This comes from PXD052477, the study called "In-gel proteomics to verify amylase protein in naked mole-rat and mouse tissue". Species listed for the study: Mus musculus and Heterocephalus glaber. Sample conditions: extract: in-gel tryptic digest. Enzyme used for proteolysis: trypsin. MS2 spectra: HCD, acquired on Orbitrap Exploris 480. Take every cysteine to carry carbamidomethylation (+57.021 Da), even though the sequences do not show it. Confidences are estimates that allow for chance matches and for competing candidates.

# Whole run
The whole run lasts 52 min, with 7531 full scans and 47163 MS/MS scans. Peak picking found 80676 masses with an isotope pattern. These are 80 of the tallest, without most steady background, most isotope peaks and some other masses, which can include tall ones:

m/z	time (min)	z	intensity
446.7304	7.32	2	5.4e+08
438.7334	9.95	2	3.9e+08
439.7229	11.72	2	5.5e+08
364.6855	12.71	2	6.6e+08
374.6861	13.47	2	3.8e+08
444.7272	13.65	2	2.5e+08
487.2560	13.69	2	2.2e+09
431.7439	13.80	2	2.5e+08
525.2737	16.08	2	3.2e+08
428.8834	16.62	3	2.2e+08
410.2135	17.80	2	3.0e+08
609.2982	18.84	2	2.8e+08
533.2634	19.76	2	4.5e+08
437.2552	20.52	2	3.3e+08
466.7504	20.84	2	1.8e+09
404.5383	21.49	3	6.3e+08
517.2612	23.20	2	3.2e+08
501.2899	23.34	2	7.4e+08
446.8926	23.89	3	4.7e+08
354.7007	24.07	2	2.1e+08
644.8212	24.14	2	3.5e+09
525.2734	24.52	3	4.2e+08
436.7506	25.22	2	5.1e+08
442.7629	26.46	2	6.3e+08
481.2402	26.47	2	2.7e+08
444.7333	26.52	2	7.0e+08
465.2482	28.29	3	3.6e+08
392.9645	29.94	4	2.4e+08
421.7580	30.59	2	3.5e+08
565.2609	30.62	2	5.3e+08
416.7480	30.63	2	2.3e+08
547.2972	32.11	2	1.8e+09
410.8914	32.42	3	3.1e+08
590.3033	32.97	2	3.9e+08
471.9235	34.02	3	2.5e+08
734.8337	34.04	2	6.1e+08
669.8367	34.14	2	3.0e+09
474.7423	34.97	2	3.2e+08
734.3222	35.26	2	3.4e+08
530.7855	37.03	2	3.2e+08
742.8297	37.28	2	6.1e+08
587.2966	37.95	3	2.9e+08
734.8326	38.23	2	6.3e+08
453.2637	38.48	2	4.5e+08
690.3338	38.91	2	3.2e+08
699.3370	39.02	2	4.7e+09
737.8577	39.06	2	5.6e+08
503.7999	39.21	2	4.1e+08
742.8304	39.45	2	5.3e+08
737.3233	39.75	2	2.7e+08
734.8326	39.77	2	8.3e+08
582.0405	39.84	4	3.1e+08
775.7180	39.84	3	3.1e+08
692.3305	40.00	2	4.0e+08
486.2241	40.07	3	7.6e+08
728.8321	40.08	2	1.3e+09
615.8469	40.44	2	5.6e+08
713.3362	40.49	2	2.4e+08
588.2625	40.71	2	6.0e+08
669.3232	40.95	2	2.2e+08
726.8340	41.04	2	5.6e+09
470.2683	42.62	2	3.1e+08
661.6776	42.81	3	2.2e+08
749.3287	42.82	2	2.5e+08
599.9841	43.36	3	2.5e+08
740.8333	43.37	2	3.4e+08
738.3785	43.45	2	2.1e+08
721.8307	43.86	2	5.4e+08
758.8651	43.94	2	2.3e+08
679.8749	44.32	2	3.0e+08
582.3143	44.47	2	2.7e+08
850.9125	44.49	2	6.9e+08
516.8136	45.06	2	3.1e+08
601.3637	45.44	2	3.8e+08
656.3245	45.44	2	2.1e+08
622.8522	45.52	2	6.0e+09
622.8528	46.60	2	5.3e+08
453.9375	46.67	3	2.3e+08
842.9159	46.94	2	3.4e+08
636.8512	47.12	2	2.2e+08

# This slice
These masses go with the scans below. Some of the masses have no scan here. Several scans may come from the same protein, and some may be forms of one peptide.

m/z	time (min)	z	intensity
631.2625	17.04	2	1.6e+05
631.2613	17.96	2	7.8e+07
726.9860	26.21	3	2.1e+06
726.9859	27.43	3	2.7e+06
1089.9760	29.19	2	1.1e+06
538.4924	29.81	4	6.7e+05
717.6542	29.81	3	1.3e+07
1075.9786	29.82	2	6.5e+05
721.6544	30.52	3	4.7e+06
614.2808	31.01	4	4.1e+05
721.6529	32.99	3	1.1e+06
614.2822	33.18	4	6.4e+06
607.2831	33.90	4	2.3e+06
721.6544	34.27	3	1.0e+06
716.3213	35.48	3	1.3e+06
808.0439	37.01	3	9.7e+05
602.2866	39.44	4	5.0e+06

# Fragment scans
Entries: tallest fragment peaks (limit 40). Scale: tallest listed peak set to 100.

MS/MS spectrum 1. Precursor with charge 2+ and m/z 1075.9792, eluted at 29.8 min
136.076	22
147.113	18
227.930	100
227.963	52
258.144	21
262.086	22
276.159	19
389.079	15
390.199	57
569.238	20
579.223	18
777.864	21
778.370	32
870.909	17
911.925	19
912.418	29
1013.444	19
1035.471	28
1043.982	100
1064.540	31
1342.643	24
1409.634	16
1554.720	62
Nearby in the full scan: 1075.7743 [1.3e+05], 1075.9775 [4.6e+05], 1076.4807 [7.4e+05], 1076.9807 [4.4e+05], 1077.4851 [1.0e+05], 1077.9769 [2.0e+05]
First choice: YTM[Oxidation]GGAPDYDRSQW[Trp->Kynurenin]LNEK
Certainty: 35%
Alternatives: none found
Explained peaks:
- 147.113: y1
- 276.159: y2
- 390.199: y3
- 1064.540: y8
- 1342.643: y10
- 1554.720: y12
- 777.864: y12(2+)
- 258.144: y2-H2O
- 579.223: b6-H2O
- 1043.982: precursor-CH4SO(2+)
- 262.086: int(M[Oxidation]GG)
- 136.076: Imm-Y
- 778.370: y12(2+) iso1

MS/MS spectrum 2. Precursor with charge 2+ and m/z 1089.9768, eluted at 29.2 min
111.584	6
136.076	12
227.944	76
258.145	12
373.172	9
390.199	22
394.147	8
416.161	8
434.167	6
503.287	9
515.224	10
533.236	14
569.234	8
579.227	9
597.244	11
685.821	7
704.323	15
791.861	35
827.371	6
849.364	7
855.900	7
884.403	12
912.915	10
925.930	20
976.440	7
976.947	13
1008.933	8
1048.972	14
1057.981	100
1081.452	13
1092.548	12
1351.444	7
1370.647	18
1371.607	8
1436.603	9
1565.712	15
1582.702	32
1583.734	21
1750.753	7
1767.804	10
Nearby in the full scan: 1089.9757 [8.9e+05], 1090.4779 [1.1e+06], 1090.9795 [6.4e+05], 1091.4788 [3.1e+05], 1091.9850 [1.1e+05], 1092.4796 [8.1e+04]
First choice: YTM[Oxidation]GGAPDYDRSQW[Dioxidation]LNEK
Certainty: 40%
Alternatives: none found
Explained peaks:
- 390.199: y3
- 503.287: y4
- 1092.548: y8
- 1370.647: y10
- 685.821: y10(2+)
- 1582.702: y12
- 791.861: y12(2+)
- 827.371: y13(2+)
- 855.900: y14(2+)
- 1767.804: y15
- 884.403: y15(2+)
- 597.244: b6
- 258.145: y2-H2O
- 373.172: y3-NH3
- 704.323: y5-NH3
- 1565.712: y12-NH3
- 1750.753: y15-NH3
- 394.147: b3-H2O
- 533.236: b6-CH4SO
- 579.227: b6-H2O
- 1057.981: precursor-CH4SO(2+)
- 1081.452: precursor-NH3(2+)
- 416.161: int(SQW[Dioxidation]-H2O)
- 434.167: int(SQW[Dioxidation])
- 136.076: Imm-Y

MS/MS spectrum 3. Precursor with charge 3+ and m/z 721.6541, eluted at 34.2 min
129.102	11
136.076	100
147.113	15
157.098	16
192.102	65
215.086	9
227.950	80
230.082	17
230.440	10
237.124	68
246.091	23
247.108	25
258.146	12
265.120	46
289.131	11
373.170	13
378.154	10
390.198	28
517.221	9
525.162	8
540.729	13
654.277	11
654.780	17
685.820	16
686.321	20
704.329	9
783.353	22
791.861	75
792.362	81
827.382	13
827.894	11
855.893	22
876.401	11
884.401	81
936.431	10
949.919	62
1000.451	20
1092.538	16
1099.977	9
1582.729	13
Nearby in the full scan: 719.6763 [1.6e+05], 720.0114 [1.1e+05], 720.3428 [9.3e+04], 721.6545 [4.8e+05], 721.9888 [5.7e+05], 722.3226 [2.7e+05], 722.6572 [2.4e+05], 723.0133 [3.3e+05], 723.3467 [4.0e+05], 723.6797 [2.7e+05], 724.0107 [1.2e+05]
First choice: YTMGGAPDYDRSQW[Dioxidation]LNEK
Certainty: 85%
Alternatives: none found
Explained peaks:
- 147.113: y1
- 390.198: y3
- 936.431: y7
- 1092.538: y8
- 685.820: y10(2+)
- 1582.729: y12
- 791.861: y12(2+)
- 827.382: y13(2+)
- 855.893: y14(2+)
- 884.401: y15(2+)
- 949.919: y16(2+)
- 1000.451: y17(2+)
- 265.120: b2
- 129.102: y1-H2O
- 258.146: y2-H2O
- 373.170: y3-NH3
- 704.329: y5-NH3
- 783.353: y12-NH3(2+)
- 247.108: b2-H2O
- 378.154: b3-H2O
- 237.124: a2
- 246.091: int(MGG)
- 136.076: Imm-Y
- 686.321: y10(2+) iso1
- 792.362: y12(2+) iso1

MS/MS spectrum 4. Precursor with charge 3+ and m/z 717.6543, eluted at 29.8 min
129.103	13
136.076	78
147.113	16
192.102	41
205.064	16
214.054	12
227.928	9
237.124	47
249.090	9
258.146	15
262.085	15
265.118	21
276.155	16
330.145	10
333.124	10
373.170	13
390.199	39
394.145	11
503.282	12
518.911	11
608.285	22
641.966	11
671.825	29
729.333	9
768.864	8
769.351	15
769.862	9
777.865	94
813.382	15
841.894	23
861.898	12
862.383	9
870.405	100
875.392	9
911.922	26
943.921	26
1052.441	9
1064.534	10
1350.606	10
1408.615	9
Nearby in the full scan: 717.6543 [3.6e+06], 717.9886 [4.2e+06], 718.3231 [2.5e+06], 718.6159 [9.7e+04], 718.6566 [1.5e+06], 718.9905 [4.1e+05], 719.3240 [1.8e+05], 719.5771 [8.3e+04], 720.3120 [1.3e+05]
Against scan 3, the neutral mass is about 12.00 Da lighter. Recurring here: that scan's b2, y1 and y3. Moved by the same mass, divided by the ion's charge: scan 3's y16(2+) to 943.921.
First choice: YTM[Oxidation]GGAPDYDRSQW[Trp->Kynurenin]LNEK
Certainty: 85%
Alternatives: none found
Explained peaks:
- 147.113: y1
- 276.155: y2
- 390.199: y3
- 503.282: y4
- 671.825: y10(2+)
- 729.333: y11(2+)
- 777.865: y12(2+)
- 813.382: y13(2+)
- 841.894: y14(2+)
- 870.405: y15(2+)
- 943.921: y16(2+)
- 265.118: b2
- 129.103: y1-H2O
- 258.146: y2-H2O
- 373.170: y3-NH3
- 768.864: y12-H2O(2+)
- 769.351: y12-NH3(2+)
- 861.898: y15-NH3(2+)
- 911.922: y16-CH4SO(2+)
- 394.145: b3-H2O
- 237.124: a2
- 205.064: int(M[Oxidation]G)
- 249.090: int(TM[Oxidation])
- 262.085: int(M[Oxidation]GG)
- 333.124: int(M[Oxidation]GGA)
- 136.076: Imm-Y

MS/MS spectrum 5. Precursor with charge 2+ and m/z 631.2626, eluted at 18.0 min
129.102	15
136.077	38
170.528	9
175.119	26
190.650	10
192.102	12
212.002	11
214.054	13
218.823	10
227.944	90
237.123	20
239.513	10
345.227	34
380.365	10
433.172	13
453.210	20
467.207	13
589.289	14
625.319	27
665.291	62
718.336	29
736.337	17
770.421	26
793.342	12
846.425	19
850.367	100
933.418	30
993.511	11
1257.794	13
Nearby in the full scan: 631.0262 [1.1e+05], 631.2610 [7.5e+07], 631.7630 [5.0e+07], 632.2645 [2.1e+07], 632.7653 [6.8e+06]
First choice: YTM[Oxidation]GGAPDYDR
Certainty: 99%
Alternatives: none found
Explained peaks:
- 175.119: y1
- 453.210: y3
- 665.291: y5
- 736.337: y6
- 793.342: y7
- 850.367: y8
- 237.123: a2
- 136.077: Imm-Y

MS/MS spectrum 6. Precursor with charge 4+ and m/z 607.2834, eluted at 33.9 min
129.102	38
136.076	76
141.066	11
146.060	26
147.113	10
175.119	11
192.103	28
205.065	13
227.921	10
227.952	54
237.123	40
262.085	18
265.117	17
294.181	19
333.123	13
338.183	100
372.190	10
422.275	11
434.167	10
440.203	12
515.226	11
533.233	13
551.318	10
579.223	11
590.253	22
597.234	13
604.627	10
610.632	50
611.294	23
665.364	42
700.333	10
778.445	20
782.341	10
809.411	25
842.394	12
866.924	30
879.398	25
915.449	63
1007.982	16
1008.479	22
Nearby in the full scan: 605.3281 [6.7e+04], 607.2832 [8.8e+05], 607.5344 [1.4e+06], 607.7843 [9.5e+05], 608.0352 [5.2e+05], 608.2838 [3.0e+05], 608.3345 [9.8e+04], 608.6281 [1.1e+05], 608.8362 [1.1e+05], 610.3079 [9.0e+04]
Compared with scan 4, the neutral mass is about 275.16 Da heavier. The peaks in common include that scan's b2 and y1. Moved by the same mass, divided by the ion's charge: scan 4's y2 to 551.318 (y4 here), y3 to 665.364 (y5 here), y4 to 778.445 (y6 here), y10(2+) to 809.411 (y12(2+) here), y11(2+) to 866.924 (y13(2+) here).
First choice: YTM[Oxidation]GGAPDYDRSQW[Trp->Kynurenin]LNEKFK
Certainty: 80%
Alternatives: none found
Explained peaks:
- 147.113: y1
- 294.181: y2
- 422.275: y3
- 551.318: y4
- 665.364: y5
- 778.445: y6
- 809.411: y12(2+)
- 866.924: y13(2+)
- 915.449: y14(2+)
- 610.632: y14(3+)
- 1007.982: y17(2+)
- 265.117: b2
- 597.234: b6
- 129.102: y1-H2O
- 533.233: b6-CH4SO
- 579.223: b6-H2O
- 237.123: a2
- 205.065: int(M[Oxidation]G)
- 262.085: int(M[Oxidation]GG)
- 333.123: int(M[Oxidation]GGA)
- 372.190: int(NEK)
- 136.076: Imm-Y
- 1008.479: y17(2+) iso1

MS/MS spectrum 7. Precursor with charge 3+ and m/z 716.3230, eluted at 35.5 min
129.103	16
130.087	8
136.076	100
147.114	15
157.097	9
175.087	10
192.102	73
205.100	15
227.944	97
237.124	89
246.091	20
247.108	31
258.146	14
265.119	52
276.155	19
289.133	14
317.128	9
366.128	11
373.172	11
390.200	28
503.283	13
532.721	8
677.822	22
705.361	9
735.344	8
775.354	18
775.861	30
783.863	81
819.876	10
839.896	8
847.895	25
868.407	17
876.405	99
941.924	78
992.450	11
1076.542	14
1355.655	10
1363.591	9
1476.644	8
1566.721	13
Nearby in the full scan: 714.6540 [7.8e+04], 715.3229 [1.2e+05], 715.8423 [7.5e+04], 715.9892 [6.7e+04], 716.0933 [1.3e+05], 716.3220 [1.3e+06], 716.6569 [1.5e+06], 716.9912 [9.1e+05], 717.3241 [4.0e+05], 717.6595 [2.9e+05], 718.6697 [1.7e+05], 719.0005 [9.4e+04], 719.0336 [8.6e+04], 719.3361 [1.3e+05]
Relative to scan 4, the neutral mass is about 3.99 Da lighter. Recurring here: that scan's b2, y1, y2, y3 and y4. Shifted by that mass, divided by the ion's charge: that scan's y16(2+) to 941.924.
First choice: YTMGGAPDYDRSQW[Oxidation]LNEK
Certainty: 99%
Alternatives: none found
Explained peaks:
- 147.114: y1
- 276.155: y2
- 390.200: y3
- 503.283: y4
- 705.361: y5
- 1076.542: y8
- 677.822: y10(2+)
- 735.344: y11(2+)
- 1566.721: y12
- 783.863: y12(2+)
- 847.895: y14(2+)
- 876.405: y15(2+)
- 941.924: y16(2+)
- 992.450: y17(2+)
- 265.119: b2
- 129.103: y1-H2O
- 130.087: y1-NH3
- 258.146: y2-H2O
- 373.172: y3-NH3
- 775.354: y12-NH3(2+)
- 247.108: b2-H2O
- 237.124: a2
- 246.091: int(MGG)
- 317.128: int(MGGA)
- 136.076: Imm-Y
- 775.861: y12-NH3(2+) iso1

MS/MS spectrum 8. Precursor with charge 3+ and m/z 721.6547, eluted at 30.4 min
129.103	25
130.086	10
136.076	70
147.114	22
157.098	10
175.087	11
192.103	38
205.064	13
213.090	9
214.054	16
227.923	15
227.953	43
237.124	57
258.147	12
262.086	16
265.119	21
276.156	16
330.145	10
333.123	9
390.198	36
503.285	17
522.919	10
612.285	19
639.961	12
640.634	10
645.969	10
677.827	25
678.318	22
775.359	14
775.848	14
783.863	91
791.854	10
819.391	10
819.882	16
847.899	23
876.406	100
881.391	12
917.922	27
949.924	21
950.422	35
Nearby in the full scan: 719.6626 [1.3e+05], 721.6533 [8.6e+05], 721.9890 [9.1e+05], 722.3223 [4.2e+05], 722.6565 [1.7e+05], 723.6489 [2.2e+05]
Against scan 7, this peptide measures about 16.00 Da heavier. Recurring here: that scan's y1, y2, y3, y4, y10(2+), y12(2+), y14(2+) and y15(2+). Moved by the same mass, divided by the ion's charge: scan 7's y16(2+) to 949.924.
First choice: YTM[Oxidation]GGAPDYDRSQW[Oxidation]LNEK
Certainty: 65%
Alternatives: none found
Explained peaks:
- 147.114: y1
- 276.156: y2
- 390.198: y3
- 503.285: y4
- 677.827: y10(2+)
- 783.863: y12(2+)
- 819.391: y13(2+)
- 847.899: y14(2+)
- 876.406: y15(2+)
- 949.924: y16(2+)
- 265.119: b2
- 129.103: y1-H2O
- 130.086: y1-NH3
- 258.147: y2-H2O
- 775.359: y12-NH3(2+)
- 917.922: y16-CH4SO(2+)
- 237.124: a2
- 205.064: int(M[Oxidation]G)
- 262.086: int(M[Oxidation]GG)
- 333.123: int(M[Oxidation]GGA)
- 136.076: Imm-Y
- 950.422: y16(2+) iso1

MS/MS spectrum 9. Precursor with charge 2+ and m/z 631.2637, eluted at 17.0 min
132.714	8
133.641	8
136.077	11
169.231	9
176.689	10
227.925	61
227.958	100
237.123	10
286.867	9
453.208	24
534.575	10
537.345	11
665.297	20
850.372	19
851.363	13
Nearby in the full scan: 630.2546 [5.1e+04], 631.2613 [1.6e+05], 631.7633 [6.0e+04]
Same precursor as scan 5. The peaks in common include that scan's y3, y5 and y8.
First choice: YTM[Oxidation]GGAPDYDR
Certainty: 90%
Alternatives: none found
Explained peaks:
- 453.208: y3
- 665.297: y5
- 850.372: y8
- 237.123: a2
- 136.077: Imm-Y

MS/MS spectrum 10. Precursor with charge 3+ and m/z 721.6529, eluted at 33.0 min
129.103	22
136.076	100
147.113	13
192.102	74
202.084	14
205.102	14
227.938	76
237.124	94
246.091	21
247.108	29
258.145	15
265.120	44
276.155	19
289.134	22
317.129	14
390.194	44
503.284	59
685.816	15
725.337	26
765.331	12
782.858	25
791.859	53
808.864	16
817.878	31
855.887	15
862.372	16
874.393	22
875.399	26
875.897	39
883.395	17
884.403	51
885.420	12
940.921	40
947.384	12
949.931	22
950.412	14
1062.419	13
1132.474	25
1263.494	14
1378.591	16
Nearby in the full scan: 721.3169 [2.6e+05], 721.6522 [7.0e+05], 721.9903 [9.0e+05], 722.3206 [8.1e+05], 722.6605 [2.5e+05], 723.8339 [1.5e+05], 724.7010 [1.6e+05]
The same precursor as scan 3. The peaks in common include that scan's b2, y1, y3, y10(2+), y12(2+), y14(2+), y15(2+) and y16(2+).
First choice: YTMGGAPDYDRSQW[Dioxidation]LNEK
Certainty: 80%
Alternatives: none found
Explained peaks:
- 147.113: y1
- 276.155: y2
- 390.194: y3
- 503.284: y4
- 685.816: y10(2+)
- 791.859: y12(2+)
- 855.887: y14(2+)
- 884.403: y15(2+)
- 949.931: y16(2+)
- 265.120: b2
- 129.103: y1-H2O
- 258.145: y2-H2O
- 782.858: y12-H2O(2+)
- 875.399: y15-H2O(2+)
- 875.897: y15-NH3(2+)
- 940.921: y16-H2O(2+)
- 247.108: b2-H2O
- 237.124: a2
- 246.091: int(MGG)
- 317.129: int(MGGA)
- 136.076: Imm-Y

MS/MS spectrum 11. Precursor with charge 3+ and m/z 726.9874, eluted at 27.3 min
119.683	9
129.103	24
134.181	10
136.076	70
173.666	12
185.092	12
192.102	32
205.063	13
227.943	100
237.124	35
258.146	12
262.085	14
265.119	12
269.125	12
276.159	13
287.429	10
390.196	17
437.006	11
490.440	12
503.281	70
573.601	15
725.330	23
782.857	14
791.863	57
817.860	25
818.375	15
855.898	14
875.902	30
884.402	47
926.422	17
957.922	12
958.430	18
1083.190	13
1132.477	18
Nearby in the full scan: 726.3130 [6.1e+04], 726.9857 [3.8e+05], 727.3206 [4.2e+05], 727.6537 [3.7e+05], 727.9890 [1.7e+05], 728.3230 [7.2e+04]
First choice: YTM[Oxidation]GGAPDYDRSQW[Dioxidation]LNEK
Certainty: 35%
Alternatives: none found
Explained peaks:
- 276.159: y2
- 390.196: y3
- 503.281: y4
- 791.863: y12(2+)
- 855.898: y14(2+)
- 884.402: y15(2+)
- 957.922: y16(2+)
- 265.119: b2
- 129.103: y1-H2O
- 258.146: y2-H2O
- 782.857: y12-H2O(2+)
- 818.375: y13-H2O(2+)
- 875.902: y15-NH3(2+)
- 237.124: a2
- 205.063: int(M[Oxidation]G)
- 262.085: int(M[Oxidation]GG)
- 136.076: Imm-Y
- 958.430: y16(2+) iso1

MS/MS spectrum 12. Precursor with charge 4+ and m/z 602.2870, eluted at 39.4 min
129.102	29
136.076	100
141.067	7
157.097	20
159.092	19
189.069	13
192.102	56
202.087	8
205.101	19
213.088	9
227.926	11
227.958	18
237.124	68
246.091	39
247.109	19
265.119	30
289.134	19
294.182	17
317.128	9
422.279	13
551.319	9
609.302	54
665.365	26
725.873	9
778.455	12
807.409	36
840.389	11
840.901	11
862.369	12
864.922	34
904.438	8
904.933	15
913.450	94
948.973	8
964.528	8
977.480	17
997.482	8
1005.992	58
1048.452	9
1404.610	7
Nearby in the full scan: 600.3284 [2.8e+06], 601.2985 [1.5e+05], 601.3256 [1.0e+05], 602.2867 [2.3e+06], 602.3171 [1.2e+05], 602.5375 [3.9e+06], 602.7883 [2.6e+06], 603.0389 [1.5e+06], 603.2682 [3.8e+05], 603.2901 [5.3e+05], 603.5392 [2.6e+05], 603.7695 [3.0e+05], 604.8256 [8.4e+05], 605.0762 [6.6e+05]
Compared with scan 3, the neutral mass is about 243.18 Da heavier. Shared peaks include that scan's b2. Moved by the same mass, divided by the ion's charge: that scan's y10(2+) to 807.409 (y12(2+) here), y12(2+) to 913.450 (y14(2+) here), y13(2+) to 948.973 (y15(2+) here), y14(2+) to 977.480 (y16(2+) here), y15(2+) to 1005.992 (y17(2+) here).
First choice: YTMGGAPDYDRSQWLNEKFK
Certainty: 99%
Alternatives: none found
Explained peaks:
- 294.182: y2
- 422.279: y3
- 551.319: y4
- 665.365: y5
- 778.455: y6
- 964.528: y7
- 725.873: y11(2+)
- 807.409: y12(2+)
- 864.922: y13(2+)
- 913.450: y14(2+)
- 609.302: y14(3+)
- 948.973: y15(2+)
- 977.480: y16(2+)
- 1005.992: y17(2+)
- 265.119: b2
- 129.102: y1-H2O
- 904.438: y14-H2O(2+)
- 904.933: y14-NH3(2+)
- 997.482: y17-NH3(2+)
- 247.109: b2-H2O
- 237.124: a2
- 189.069: int(MG)
- 213.088: int(PD)
- 246.091: int(MGG)
- 317.128: int(MGGA)
- 136.076: Imm-Y
- 159.092: Imm-W

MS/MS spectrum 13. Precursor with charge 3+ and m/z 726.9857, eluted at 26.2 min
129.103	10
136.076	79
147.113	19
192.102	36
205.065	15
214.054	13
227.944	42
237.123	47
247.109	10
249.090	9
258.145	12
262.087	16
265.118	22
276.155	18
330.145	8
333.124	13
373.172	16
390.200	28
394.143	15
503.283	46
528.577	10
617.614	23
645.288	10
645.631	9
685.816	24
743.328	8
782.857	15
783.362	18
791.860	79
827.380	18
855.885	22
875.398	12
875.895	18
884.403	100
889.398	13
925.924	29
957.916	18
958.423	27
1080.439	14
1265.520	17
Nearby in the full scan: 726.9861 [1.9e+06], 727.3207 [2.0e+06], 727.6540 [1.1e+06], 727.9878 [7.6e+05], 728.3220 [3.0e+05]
Against scan 3, this peptide measures about 15.99 Da heavier. The peaks in common include that scan's b2, y1, y3, y10(2+), y12(2+), y13(2+), y14(2+) and y15(2+). Shifted by that mass, divided by the ion's charge: scan 3's y16(2+) to 957.916.
First choice: YTM[Oxidation]GGAPDYDRSQW[Dioxidation]LNEK
Certainty: 80%
Alternatives: none found
Explained peaks:
- 147.113: y1
- 276.155: y2
- 390.200: y3
- 503.283: y4
- 685.816: y10(2+)
- 743.328: y11(2+)
- 791.860: y12(2+)
- 827.380: y13(2+)
- 855.885: y14(2+)
- 884.403: y15(2+)
- 957.916: y16(2+)
- 265.118: b2
- 129.103: y1-H2O
- 258.145: y2-H2O
- 373.172: y3-NH3
- 782.857: y12-H2O(2+)
- 875.398: y15-H2O(2+)
- 875.895: y15-NH3(2+)
- 925.924: y16-CH4SO(2+)
- 247.109: b2-H2O
- 394.143: b3-H2O
- 237.123: a2
- 205.065: int(M[Oxidation]G)
- 249.090: int(TM[Oxidation])
- 262.087: int(M[Oxidation]GG)
- 333.124: int(M[Oxidation]GGA)
- 136.076: Imm-Y
- 783.362: y12-H2O(2+) iso1
- 958.423: y16(2+) iso1

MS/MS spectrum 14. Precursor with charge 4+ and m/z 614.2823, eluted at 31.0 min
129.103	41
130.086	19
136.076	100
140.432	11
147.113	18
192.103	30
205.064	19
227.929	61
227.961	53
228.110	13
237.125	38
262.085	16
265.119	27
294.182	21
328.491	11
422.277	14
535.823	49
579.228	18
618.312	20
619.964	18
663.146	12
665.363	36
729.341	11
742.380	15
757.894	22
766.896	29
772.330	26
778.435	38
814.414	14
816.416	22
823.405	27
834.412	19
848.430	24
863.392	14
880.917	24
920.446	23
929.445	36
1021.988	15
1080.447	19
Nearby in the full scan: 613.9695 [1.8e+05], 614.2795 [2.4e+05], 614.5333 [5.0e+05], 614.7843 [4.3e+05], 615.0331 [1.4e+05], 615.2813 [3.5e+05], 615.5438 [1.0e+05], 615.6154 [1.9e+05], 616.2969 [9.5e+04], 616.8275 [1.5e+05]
Against scan 12, the neutral mass is about 47.98 Da heavier. Shared peaks include that scan's b2, y2, y3 and y5.
First choice: YTM[Oxidation]GGAPDYDRSQW[Dioxidation]LNEKFK
Certainty: 80%
Alternatives: none found
Explained peaks:
- 147.113: y1
- 294.182: y2
- 422.277: y3
- 665.363: y5
- 823.405: y12(2+)
- 880.917: y13(2+)
- 929.445: y14(2+)
- 619.964: y14(3+)
- 1021.988: y17(2+)
- 265.119: b2
- 129.103: y1-H2O
- 130.086: y1-NH3
- 920.446: y14-H2O(2+)
- 579.228: b6-H2O
- 237.125: a2
- 205.064: int(M[Oxidation]G)
- 262.085: int(M[Oxidation]GG)
- 136.076: Imm-Y

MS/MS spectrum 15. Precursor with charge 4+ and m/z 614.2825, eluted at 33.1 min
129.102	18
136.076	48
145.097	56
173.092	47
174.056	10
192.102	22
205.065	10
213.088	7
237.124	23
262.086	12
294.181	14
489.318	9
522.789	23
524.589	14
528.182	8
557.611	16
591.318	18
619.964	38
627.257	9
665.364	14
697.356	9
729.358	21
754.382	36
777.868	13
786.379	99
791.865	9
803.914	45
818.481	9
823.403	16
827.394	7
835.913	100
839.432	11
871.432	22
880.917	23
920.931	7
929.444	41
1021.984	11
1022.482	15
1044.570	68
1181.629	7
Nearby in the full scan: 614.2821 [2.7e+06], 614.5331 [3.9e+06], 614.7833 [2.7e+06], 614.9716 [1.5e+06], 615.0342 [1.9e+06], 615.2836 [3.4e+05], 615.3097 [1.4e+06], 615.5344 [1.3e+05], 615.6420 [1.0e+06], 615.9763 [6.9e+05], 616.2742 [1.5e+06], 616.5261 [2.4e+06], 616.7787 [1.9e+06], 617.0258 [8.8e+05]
First choice: YTM[Oxidation]GGAPDYDRSQW[Dioxidation]LNEKFK
Certainty: 35%
Alternatives: none found
Explained peaks:
- 294.181: y2
- 665.364: y5
- 823.403: y12(2+)
- 880.917: y13(2+)
- 929.444: y14(2+)
- 619.964: y14(3+)
- 1021.984: y17(2+)
- 129.102: y1-H2O
- 920.931: y14-NH3(2+)
- 237.124: a2
- 262.086: int(M[Oxidation]GG)
- 136.076: Imm-Y
- 1022.482: y17(2+) iso1

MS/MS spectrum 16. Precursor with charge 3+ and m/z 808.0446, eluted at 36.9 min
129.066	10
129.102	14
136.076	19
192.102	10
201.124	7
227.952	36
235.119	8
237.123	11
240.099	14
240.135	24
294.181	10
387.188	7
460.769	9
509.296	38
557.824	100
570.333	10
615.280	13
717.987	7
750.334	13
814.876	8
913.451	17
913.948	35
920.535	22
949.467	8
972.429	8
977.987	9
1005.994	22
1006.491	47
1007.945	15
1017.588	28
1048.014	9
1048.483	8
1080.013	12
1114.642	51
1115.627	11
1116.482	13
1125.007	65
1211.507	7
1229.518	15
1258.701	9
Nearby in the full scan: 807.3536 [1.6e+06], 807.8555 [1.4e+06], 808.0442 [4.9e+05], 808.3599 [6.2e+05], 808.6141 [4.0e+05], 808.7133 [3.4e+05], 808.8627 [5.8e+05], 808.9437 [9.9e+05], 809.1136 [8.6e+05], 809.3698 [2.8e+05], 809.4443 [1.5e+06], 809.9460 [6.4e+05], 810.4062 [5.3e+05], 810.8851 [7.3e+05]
Compared with scan 12, this peptide measures about 15.99 Da heavier. The peaks in common include that scan's y2, y14(2+) and y17(2+).
First choice: YTM[Oxidation]GGAPDYDRSQWLNEKFK
Certainty: 60%
Alternatives: none found
Explained peaks:
- 294.181: y2
- 913.451: y14(2+)
- 1005.994: y17(2+)
- 129.102: y1-H2O
- 237.123: a2
- 136.076: Imm-Y
- 913.948: y14(2+) iso1
- 1006.491: y17(2+) iso1
Likely interfering peptide: SLSAGSPPPGPVPAGGLR, charge 2, m/z 808.94; its peaks: b2 201.124, y6 570.333, y10 920.535, y11 1017.588, y12 1114.642

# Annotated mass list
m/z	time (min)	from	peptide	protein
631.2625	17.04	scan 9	YTM[Oxidation]GGAPDYDR	Glutathione S-transferase (G5BQX2)
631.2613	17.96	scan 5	YTM[Oxidation]GGAPDYDR	Glutathione S-transferase (G5BQX2)
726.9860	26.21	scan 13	YTM[Oxidation]GGAPDYDRSQW[Dioxidation]LNEK (uncertain)	Glutathione S-transferase (G5BQX2), if the peptide is right
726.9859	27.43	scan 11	YTM[Oxidation]GGAPDYDRSQW[Dioxidation]LNEK (only a guess)	Glutathione S-transferase (G5BQX2), if the peptide is right
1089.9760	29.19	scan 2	YTM[Oxidation]GGAPDYDRSQW[Dioxidation]LNEK (only a guess)	Glutathione S-transferase (G5BQX2), if the peptide is right
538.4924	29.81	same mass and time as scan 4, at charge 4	YTM[Oxidation]GGAPDYDRSQW[Trp->Kynurenin]LNEK	Glutathione S-transferase (G5BQX2)
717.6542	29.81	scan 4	YTM[Oxidation]GGAPDYDRSQW[Trp->Kynurenin]LNEK	Glutathione S-transferase (G5BQX2)
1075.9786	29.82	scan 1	YTM[Oxidation]GGAPDYDRSQW[Trp->Kynurenin]LNEK (only a guess)	Glutathione S-transferase (G5BQX2), if the peptide is right
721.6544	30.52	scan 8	YTM[Oxidation]GGAPDYDRSQW[Oxidation]LNEK (uncertain)	Glutathione S-transferase (G5BQX2), if the peptide is right
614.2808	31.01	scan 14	YTM[Oxidation]GGAPDYDRSQW[Dioxidation]LNEKFK (uncertain)	Glutathione S-transferase (G5BQX2), if the peptide is right
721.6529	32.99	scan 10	YTMGGAPDYDRSQW[Dioxidation]LNEK (uncertain)	Glutathione S-transferase (G5BQX2), if the peptide is right
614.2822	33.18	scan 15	YTM[Oxidation]GGAPDYDRSQW[Dioxidation]LNEKFK (only a guess)	Glutathione S-transferase (G5BQX2), if the peptide is right
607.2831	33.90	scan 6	YTM[Oxidation]GGAPDYDRSQW[Trp->Kynurenin]LNEKFK (uncertain)	Glutathione S-transferase (G5BQX2), if the peptide is right
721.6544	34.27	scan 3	YTMGGAPDYDRSQW[Dioxidation]LNEK	Glutathione S-transferase (G5BQX2)
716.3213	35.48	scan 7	YTMGGAPDYDRSQW[Oxidation]LNEK	Glutathione S-transferase (G5BQX2)
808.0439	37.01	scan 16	YTM[Oxidation]GGAPDYDRSQWLNEKFK (uncertain)	Glutathione S-transferase (G5BQX2), if the peptide is right
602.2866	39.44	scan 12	YTMGGAPDYDRSQWLNEKFK	Glutathione S-transferase (G5BQX2)

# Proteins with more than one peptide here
- Scans 3, 4, 5, 7, 9 and 12: 3 peptides of Glutathione S-transferase (LOC101705794, G5BQX2, Heterocephalus glaber). These scans cover residues 33-52 of its 218 residues. Scans 1, 2, 6, 8, 10, 11, 13, 14, 15 and 16 may belong here too.